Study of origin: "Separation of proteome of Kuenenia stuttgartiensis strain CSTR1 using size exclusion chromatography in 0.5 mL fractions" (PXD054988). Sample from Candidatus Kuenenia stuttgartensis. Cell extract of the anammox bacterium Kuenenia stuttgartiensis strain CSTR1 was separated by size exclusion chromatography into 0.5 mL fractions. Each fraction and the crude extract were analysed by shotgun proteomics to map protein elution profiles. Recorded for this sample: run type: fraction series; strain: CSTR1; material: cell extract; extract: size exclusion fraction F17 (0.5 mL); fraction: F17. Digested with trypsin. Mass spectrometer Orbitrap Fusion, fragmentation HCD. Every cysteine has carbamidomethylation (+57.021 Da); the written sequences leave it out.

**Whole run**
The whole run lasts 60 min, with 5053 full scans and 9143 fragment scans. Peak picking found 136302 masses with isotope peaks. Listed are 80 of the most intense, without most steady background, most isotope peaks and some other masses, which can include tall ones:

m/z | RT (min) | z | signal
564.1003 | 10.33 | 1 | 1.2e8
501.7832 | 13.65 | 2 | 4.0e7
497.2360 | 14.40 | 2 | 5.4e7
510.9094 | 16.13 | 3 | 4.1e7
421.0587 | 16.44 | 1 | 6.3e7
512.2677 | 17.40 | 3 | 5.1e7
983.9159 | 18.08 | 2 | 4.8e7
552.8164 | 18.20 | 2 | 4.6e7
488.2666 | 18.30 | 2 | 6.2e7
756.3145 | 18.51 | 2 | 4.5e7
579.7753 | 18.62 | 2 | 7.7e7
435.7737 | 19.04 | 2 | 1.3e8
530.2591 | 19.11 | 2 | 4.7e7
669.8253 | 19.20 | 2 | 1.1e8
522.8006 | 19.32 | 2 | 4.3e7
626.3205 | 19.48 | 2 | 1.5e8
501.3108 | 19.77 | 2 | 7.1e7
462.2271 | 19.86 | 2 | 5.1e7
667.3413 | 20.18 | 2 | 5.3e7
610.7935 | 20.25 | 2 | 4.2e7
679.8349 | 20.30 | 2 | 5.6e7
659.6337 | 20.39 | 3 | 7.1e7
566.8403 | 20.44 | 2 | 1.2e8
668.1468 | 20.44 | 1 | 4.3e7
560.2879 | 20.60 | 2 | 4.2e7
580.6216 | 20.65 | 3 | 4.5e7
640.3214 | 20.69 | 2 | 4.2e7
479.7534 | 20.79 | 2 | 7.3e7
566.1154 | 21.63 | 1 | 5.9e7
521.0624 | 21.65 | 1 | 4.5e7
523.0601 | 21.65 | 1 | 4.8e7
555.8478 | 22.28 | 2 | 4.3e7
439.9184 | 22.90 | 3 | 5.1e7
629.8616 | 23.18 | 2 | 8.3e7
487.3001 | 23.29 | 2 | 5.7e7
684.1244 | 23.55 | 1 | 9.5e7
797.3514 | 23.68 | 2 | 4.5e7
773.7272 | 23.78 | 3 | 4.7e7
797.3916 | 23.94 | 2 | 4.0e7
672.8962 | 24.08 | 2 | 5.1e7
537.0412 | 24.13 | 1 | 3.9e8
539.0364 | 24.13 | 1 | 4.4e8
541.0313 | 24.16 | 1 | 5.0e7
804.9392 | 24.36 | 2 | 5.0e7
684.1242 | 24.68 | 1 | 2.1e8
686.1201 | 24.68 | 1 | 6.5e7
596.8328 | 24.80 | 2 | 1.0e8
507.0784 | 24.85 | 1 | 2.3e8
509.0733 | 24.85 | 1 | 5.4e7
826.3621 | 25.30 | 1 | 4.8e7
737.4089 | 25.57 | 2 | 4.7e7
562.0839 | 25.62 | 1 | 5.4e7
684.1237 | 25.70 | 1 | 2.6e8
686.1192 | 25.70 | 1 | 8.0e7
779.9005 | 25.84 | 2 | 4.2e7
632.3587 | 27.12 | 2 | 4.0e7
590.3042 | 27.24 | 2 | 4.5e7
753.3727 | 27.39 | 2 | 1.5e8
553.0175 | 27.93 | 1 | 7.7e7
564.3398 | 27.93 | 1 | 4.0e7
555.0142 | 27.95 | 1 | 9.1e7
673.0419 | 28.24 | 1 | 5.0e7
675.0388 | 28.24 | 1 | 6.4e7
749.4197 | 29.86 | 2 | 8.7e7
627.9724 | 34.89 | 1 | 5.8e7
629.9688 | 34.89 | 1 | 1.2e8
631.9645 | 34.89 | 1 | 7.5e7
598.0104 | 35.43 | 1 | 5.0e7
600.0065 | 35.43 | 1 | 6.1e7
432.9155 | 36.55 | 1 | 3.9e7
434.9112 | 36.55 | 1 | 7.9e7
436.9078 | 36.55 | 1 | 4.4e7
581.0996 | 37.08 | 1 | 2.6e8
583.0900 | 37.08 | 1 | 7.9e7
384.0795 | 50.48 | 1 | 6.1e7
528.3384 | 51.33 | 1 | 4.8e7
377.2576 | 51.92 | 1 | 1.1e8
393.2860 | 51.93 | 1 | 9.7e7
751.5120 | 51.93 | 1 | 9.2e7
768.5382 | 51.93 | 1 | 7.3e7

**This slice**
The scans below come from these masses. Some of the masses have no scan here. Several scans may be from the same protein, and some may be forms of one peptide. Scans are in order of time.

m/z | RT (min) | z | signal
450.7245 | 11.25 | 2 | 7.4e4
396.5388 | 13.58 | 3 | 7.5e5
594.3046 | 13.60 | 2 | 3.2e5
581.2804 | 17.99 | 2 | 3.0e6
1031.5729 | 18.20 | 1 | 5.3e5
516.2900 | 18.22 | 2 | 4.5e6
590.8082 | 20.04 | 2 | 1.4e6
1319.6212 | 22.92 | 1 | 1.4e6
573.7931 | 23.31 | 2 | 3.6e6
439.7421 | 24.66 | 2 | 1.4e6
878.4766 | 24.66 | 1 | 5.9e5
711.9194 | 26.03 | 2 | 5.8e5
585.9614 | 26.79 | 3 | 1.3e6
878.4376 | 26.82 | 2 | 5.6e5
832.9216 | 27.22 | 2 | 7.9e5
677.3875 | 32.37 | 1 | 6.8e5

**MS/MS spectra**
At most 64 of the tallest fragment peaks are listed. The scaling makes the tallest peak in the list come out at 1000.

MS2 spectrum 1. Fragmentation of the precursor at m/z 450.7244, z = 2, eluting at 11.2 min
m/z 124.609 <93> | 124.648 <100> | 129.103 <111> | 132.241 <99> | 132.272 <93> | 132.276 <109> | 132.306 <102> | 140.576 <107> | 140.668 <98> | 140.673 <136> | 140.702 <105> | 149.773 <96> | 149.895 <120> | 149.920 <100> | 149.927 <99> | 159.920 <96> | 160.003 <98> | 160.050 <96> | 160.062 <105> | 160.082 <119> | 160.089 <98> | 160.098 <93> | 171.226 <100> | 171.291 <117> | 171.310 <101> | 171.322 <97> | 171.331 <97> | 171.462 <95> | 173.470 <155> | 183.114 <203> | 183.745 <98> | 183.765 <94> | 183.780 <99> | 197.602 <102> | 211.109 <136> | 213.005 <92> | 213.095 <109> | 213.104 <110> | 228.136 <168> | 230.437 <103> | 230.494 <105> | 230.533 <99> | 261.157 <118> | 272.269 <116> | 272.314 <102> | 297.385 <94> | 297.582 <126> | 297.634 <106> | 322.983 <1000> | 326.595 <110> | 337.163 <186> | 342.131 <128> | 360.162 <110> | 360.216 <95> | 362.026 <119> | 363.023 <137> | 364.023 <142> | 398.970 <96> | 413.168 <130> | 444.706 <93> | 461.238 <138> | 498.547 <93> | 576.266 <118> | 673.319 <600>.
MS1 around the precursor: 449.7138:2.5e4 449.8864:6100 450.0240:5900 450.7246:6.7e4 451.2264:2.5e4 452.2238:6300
Match: INPDEANK (98%)
Source protein: Uncharacterized protein (KSMBR1_2909, Q1PXE2, Kuenenia stuttgartiensis)
Peak annotations: y(1)-H2O at 129.103, b(2)-NH3 at 211.109, b(2) at 228.136, y(2) at 261.157, y(6)(2+) at 337.163, y(4) at 461.238, y(5) at 576.266, y(6) at 673.319

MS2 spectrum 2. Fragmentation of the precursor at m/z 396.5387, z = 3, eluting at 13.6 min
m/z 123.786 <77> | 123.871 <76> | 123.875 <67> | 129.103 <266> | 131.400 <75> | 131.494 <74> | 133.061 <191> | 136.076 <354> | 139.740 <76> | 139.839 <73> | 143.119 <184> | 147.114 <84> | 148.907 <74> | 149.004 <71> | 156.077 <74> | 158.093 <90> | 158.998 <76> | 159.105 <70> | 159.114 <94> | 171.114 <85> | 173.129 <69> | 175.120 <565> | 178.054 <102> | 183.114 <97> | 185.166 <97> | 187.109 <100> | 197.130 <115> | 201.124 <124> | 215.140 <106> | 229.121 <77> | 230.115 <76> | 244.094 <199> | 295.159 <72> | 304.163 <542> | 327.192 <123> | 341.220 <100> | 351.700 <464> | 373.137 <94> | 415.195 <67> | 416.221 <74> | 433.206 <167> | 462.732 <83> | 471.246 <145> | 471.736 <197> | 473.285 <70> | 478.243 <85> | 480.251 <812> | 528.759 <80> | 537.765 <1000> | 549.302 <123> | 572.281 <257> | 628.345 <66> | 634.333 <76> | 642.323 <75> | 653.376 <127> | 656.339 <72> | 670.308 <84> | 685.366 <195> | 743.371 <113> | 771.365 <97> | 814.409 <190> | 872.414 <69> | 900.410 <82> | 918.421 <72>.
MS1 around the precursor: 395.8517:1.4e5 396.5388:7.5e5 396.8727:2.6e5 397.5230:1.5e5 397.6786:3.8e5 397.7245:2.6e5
Match: IDQEIREER (99%)
Source protein: Uncharacterized protein (KSMBR1_2909, Q1PXE2, Kuenenia stuttgartiensis)
Peak annotations: y(1)-NH3 at 158.093, y(1) at 175.120, a(2) at 201.124, b(2) at 229.121, int. DQ at 244.094, y(4)(2+) at 295.159, y(2) at 304.163, y(5)(2+) at 351.700, int. DQE at 373.137, y(3)-H2O at 415.195, y(6)(2+) at 416.221, y(3) at 433.206, y(7)-H2O(2+) at 471.246, y(7)-NH3(2+) at 471.736, y(7)(2+) at 480.251, y(8)-H2O(2+) at 528.759, y(8)(2+) at 537.765, y(4)-NH3 at 572.281, y(5)-NH3 at 685.366, y(6)-NH3 at 814.409

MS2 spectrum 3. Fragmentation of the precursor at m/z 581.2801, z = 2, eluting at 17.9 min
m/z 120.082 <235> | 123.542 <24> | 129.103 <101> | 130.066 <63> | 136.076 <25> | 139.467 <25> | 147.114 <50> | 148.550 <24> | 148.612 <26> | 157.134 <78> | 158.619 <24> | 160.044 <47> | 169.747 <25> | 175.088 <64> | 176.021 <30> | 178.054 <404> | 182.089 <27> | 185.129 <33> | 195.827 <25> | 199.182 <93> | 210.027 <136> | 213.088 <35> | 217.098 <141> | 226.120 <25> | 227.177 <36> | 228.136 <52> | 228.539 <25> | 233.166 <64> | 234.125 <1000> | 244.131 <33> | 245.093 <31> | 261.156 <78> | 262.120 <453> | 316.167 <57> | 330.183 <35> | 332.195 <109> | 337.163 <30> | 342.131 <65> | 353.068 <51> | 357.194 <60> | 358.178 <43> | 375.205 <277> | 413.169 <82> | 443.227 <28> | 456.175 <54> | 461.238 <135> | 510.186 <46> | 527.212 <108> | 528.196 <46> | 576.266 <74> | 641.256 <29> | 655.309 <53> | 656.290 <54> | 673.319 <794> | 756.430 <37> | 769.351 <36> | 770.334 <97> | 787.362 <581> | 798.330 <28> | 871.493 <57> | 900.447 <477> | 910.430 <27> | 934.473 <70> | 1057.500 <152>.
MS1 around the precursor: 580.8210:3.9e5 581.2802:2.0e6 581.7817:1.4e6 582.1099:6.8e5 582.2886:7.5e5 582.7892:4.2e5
Compared with scan 1, this peptide measures about 261.11 Da heavier. Recurring here: that scan's y(2), y(4), y(5), y(6) and y(6)(2+).
Match: NFINPDEANK (99%)
Source protein: Uncharacterized protein (KSMBR1_2909, Q1PXE2, Kuenenia stuttgartiensis)
Peak annotations: immonium F at 120.082, y(1)-H2O at 129.103, y(1) at 147.114, int. PD at 213.088, int. IN at 228.136, a(2) at 234.125, y(2)-NH3 at 244.131, b(2)-NH3 at 245.093, y(2) at 261.156, b(2) at 262.120, y(3) at 332.195, y(6)(2+) at 337.163, int. PDE at 342.131, b(3)-H2O at 357.194, b(3)-NH3 at 358.178, b(3) at 375.205, int. PDEA at 413.169, y(4)-H2O at 443.227, int. NPDE at 456.175, y(4) at 461.238, int. PDEAN at 527.212, y(5) at 576.266, y(6)-H2O at 655.309, y(6)-NH3 at 656.290, y(6) at 673.319, y(7)-H2O at 769.351, y(7)-NH3 at 770.334, y(7) at 787.362, y(8) at 900.447

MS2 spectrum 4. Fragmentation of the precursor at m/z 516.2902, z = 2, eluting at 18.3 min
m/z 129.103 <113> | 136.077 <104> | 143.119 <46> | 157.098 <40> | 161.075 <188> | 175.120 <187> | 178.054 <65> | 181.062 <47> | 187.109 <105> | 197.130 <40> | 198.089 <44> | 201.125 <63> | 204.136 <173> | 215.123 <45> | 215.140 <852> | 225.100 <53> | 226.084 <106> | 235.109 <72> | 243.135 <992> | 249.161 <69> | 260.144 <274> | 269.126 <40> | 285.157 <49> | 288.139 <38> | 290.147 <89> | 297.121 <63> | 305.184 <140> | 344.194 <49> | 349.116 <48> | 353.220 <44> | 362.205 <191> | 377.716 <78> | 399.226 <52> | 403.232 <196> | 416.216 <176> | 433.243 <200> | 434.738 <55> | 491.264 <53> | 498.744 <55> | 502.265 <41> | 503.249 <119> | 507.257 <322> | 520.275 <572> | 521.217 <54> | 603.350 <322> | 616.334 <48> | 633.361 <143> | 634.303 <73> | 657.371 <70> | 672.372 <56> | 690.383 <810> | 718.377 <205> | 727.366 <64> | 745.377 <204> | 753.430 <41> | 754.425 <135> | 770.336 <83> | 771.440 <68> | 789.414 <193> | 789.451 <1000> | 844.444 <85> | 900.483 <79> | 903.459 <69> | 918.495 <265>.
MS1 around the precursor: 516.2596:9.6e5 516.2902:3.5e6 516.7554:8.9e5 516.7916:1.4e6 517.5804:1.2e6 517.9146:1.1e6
Match: IEVGISAGTGK (99%)
Source protein: Uncharacterized protein (KSMBR1_2909, Q1PXE2, Kuenenia stuttgartiensis)
Peak annotations: y(1)-H2O at 129.103, int. VG at 157.098, y(2)-NH3 at 187.109, int. IS at 201.125, y(2) at 204.136, a(2) at 215.140, b(2) at 243.135, y(3) at 305.184, y(4)-H2O at 344.194, y(4) at 362.205, b(4) at 399.226, y(5)-NH3 at 416.216, y(5) at 433.243, y(6)-H2O at 502.265, y(6)-NH3 at 503.249, y(6) at 520.275, y(7)-NH3 at 616.334, y(7) at 633.361, y(8)-H2O at 672.372, y(8) at 690.383, y(9)-H2O at 771.440, y(9) at 789.451, y(10)-H2O at 900.483, y(10) at 918.495
Probable co-eluting peptide: QNADSLLDR (2+, m/z 516.26): y(1) at 175.120, y(2) at 290.147, y(3) at 403.232, y(5) at 603.350, y(6) at 718.377, y(7) at 789.414, y(8) at 903.459

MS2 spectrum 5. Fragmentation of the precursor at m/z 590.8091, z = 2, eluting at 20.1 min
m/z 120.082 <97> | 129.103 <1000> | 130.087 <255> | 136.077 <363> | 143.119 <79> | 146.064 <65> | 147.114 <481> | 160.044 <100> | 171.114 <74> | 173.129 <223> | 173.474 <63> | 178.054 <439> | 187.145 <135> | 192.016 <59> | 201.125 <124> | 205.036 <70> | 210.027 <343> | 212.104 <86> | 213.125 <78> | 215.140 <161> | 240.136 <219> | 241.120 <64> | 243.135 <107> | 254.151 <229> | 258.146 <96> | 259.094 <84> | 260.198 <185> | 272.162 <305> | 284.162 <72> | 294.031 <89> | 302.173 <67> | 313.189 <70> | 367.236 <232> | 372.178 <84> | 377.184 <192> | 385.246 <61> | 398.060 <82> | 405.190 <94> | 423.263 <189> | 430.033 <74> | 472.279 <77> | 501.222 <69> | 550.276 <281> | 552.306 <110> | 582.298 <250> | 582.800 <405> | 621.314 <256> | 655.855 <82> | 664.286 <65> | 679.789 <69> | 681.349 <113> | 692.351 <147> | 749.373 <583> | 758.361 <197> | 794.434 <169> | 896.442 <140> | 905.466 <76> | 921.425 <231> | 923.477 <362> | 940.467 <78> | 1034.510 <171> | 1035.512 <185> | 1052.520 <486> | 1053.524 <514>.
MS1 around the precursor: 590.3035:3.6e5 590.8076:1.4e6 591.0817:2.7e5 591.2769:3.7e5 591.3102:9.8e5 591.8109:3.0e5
Match: KEELEEYLK (99%)
Source protein: Uncharacterized protein (KSMBR1_2909, Q1PXE2, Kuenenia stuttgartiensis)
Peak annotations: y(1)-H2O at 129.103, y(1)-NH3 at 130.087, immonium Y at 136.077, y(1) at 147.114, b(2)-H2O at 240.136, b(2)-NH3 at 241.120, b(2) at 258.146, y(2) at 260.198, int. EEL at 372.178, y(3) at 423.263, int. EELE at 501.222, y(4) at 552.306, prec-NH3(2+) at 582.298, y(5) at 681.349, b(6) at 758.361, y(6) at 794.434, y(7)-H2O at 905.466, b(7) at 921.425, y(7) at 923.477, b(8) at 1034.510, b(8) M+1 at 1035.512, y(8) at 1052.520, y(8) M+1 at 1053.524

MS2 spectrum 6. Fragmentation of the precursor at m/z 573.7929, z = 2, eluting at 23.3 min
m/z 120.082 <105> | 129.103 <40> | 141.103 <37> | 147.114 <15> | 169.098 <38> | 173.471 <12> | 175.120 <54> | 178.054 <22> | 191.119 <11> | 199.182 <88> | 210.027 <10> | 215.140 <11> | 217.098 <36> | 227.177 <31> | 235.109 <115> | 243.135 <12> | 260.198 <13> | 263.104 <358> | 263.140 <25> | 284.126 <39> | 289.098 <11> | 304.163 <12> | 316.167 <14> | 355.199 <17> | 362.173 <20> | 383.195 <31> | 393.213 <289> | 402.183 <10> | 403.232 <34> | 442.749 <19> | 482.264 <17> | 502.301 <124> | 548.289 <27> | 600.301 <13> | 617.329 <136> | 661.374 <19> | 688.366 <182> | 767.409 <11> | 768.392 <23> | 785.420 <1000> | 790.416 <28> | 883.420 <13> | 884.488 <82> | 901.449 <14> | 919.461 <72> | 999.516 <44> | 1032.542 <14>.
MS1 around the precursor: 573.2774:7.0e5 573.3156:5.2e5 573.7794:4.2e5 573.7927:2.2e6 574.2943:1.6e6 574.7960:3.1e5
Match: FDVPADVVER (99%)
Source protein: Uncharacterized protein (KSMBR1_2909, Q1PXE2, Kuenenia stuttgartiensis)
Peak annotations: immonium F at 120.082, int. PA-CO at 141.103, int. PA at 169.098, y(1) at 175.120, a(2) at 235.109, b(2) at 263.104, int. PAD at 284.126, y(2) at 304.163, b(3) at 362.173, int. DVPA at 383.195, y(7)(2+) at 393.213, y(3) at 403.232, y(8)(2+) at 442.749, int. PADVV at 482.264, y(4) at 502.301, y(5)-NH3 at 600.301, y(5) at 617.329, y(6) at 688.366, y(7)-H2O at 767.409, y(7)-NH3 at 768.392, y(7) at 785.420, y(8) at 884.488, y(9) at 999.516

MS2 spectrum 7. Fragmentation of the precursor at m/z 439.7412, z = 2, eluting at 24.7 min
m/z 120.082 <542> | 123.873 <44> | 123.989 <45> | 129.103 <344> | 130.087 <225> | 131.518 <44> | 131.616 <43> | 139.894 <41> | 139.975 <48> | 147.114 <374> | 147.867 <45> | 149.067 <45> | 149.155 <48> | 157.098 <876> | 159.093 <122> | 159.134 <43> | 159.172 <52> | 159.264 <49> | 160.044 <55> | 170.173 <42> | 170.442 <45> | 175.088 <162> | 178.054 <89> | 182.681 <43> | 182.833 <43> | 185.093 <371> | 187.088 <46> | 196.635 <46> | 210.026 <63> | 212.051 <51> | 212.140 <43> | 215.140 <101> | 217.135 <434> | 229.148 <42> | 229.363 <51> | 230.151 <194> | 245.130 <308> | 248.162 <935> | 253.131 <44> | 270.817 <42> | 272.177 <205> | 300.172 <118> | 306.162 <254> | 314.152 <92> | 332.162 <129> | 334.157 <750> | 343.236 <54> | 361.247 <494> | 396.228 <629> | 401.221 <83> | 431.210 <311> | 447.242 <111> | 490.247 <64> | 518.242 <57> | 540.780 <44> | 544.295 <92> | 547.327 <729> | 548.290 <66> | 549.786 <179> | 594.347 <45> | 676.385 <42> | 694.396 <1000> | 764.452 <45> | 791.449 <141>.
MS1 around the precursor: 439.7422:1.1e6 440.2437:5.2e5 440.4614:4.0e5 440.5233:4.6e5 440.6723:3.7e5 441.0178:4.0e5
Match: SPFWITK (99%)
Source protein: Uncharacterized protein (KSMBR1_2909, Q1PXE2, Kuenenia stuttgartiensis)
Peak annotations: immonium F at 120.082, y(1)-H2O at 129.103, y(1)-NH3 at 130.087, y(1) at 147.114, a(2) at 157.098, immonium W at 159.093, b(2) at 185.093, int. IT at 215.140, int. PF-CO at 217.135, y(2)-H2O at 230.151, int. PF at 245.130, y(2) at 248.162, int. WI-CO at 272.177, int. WI at 300.172, int. FW-CO at 306.162, b(3)-H2O at 314.152, b(3) at 332.162, int. FW at 334.157, y(3)-H2O at 343.236, y(3) at 361.247, y(6)(2+) at 396.228, int. WIT at 401.221, int. PFW at 431.210, int. FWI at 447.242, a(4) at 490.247, b(4) at 518.242, int. PFWI at 544.295, y(4) at 547.327, int. FWIT at 548.290, y(5)-H2O at 676.385, y(5) at 694.396, y(6) at 791.449

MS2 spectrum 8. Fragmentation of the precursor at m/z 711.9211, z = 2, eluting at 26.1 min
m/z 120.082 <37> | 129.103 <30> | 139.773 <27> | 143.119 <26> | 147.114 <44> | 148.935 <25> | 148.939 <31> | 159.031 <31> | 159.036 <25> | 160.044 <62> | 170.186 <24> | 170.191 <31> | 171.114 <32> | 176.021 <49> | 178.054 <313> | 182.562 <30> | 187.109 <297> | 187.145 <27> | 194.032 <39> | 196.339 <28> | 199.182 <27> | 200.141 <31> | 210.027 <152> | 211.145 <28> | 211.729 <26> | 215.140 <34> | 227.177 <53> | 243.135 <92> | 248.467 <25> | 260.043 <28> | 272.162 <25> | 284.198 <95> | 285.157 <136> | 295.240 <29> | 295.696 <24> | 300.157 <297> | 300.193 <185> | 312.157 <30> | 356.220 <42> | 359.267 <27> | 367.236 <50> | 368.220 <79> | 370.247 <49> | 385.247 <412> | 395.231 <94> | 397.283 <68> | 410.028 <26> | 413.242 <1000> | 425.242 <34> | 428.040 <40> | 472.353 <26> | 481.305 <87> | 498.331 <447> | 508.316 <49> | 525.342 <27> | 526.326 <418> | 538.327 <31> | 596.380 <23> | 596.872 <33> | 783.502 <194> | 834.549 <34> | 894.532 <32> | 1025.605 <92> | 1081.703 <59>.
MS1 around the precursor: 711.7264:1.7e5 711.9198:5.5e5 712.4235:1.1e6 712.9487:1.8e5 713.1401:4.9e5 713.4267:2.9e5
Match: LGNINQPVDILVK (80%)
Source protein: Uncharacterized protein (KSMBR1_2909, Q1PXE2, Kuenenia stuttgartiensis), if the peptide is right
Peak annotations: y(1)-H2O at 129.103, a(2) at 143.119, y(1) at 147.114, b(2) at 171.114, b(3) at 285.157, y(3) at 359.267, y(4) at 472.353, y(7) at 783.502, y(8)-NH3 at 894.532, y(9) at 1025.605

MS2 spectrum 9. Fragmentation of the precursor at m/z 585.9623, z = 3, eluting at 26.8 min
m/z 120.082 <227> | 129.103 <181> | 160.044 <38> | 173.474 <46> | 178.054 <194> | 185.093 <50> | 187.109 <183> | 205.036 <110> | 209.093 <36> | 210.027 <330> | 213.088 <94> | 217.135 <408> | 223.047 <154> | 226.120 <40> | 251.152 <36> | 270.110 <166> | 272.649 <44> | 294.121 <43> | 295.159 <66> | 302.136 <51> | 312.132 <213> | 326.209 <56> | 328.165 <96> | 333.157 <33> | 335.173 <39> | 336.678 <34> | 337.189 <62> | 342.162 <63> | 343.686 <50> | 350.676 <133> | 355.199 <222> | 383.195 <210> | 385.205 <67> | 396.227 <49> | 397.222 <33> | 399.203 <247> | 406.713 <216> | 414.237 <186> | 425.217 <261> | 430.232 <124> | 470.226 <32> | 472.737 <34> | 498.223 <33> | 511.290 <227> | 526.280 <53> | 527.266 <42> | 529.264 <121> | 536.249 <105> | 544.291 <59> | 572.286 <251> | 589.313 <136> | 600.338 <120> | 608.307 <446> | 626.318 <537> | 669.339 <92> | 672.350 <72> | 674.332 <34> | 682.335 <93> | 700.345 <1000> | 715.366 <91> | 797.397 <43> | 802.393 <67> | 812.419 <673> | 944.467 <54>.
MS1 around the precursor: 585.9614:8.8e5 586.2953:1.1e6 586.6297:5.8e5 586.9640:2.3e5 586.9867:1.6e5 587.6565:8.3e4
Match: SSHLFQPFPDGLKDPA (99%)
Source protein: Uncharacterized protein (KSMBR1_2909, Q1PXE2, Kuenenia stuttgartiensis)
Peak annotations: immonium F at 120.082, int. PD-CO at 185.093, y(2) at 187.109, int. PD at 213.088, int. QP at 226.120, int. HL at 251.152, int. PDG at 270.110, b(3)-H2O at 294.121, y(3) at 302.136, b(3) at 312.132, b(6)-NH3(2+) at 342.162, b(6)(2+) at 350.676, int. PDGL at 383.195, a(4) at 397.222, b(7)(2+) at 399.203, y(8)(2+) at 406.713, int. DGLK at 414.237, b(4) at 425.217, y(4) at 430.232, b(8)(2+) at 472.737, int. PDGLK at 511.290, int. HLFQ at 526.280, a(5) at 544.291, b(5) at 572.286, y(6) at 600.338, int. PDGLKD at 626.318, a(6) at 672.350, b(6)-H2O at 682.335, b(6) at 700.345, y(7) at 715.366, b(7) at 797.397, y(8) at 812.419, b(8) at 944.467

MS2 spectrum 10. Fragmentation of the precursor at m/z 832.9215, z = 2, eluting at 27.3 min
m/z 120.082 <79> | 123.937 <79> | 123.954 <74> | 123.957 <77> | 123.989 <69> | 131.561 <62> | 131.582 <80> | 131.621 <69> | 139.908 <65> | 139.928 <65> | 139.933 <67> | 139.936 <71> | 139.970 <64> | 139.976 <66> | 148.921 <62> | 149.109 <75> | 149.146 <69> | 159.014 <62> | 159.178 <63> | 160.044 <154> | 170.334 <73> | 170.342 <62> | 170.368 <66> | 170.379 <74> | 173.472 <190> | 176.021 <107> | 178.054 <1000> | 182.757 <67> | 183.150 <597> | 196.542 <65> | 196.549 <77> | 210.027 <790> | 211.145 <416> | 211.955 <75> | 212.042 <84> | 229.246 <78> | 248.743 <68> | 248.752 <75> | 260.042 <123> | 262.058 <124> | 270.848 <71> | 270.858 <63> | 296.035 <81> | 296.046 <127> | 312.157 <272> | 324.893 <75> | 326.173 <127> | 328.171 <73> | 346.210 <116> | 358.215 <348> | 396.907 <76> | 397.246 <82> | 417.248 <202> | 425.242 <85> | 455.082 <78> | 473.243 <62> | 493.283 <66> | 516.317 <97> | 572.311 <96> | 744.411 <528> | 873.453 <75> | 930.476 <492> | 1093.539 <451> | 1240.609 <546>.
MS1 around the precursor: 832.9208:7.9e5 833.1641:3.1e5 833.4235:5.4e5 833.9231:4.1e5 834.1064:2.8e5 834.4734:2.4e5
Match: VDPIFYGEPMVAAQK (99%)
Source protein: Uncharacterized protein (KSMBR1_2909, Q1PXE2, Kuenenia stuttgartiensis)
Peak annotations: immonium F at 120.082, b(3) at 312.157, int. DPI at 326.173, int. PMV at 328.171, y(3) at 346.210, int. PIF at 358.215, a(4) at 397.246, y(4) at 417.248, b(4) at 425.242, int. DPIF at 473.243, y(5) at 516.317, b(5) at 572.311, y(7) at 744.411, y(8) at 873.453, y(9) at 930.476, y(10) at 1093.539, y(11) at 1240.609

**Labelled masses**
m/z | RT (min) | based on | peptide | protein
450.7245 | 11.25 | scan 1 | INPDEANK | Uncharacterized protein (Q1PXE2)
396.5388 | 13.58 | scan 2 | IDQEIREER | Uncharacterized protein (Q1PXE2)
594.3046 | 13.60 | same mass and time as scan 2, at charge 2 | IDQEIREER | Uncharacterized protein (Q1PXE2)
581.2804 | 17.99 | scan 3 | NFINPDEANK | Uncharacterized protein (Q1PXE2)
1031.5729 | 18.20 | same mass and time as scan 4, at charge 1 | IEVGISAGTGK | Uncharacterized protein (Q1PXE2)
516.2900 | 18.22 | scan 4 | IEVGISAGTGK | Uncharacterized protein (Q1PXE2)
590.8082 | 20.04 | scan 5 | KEELEEYLK | Uncharacterized protein (Q1PXE2)
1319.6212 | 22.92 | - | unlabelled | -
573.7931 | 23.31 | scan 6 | FDVPADVVER | Uncharacterized protein (Q1PXE2)
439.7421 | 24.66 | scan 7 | SPFWITK | Uncharacterized protein (Q1PXE2)
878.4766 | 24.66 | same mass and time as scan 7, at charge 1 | SPFWITK | Uncharacterized protein (Q1PXE2)
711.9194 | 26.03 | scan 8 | LGNINQPVDILVK (uncertain) | Uncharacterized protein (Q1PXE2), if the peptide is right
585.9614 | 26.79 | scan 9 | SSHLFQPFPDGLKDPA | Uncharacterized protein (Q1PXE2)
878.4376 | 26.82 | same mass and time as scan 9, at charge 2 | SSHLFQPFPDGLKDPA | Uncharacterized protein (Q1PXE2)
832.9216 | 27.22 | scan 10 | VDPIFYGEPMVAAQK | Uncharacterized protein (Q1PXE2)
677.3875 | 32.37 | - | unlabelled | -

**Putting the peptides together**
- Scans 1, 2, 3, 4, 5, 6, 7, 9 and 10: 9 peptides of Uncharacterized protein (KSMBR1_2909, Q1PXE2, Kuenenia stuttgartiensis). These scans cover residues 66-75, 152-158, 330-345, 431-439, 468-476, 515-525 and 646-670 of its 674 residues. Scan 8 may belong here too.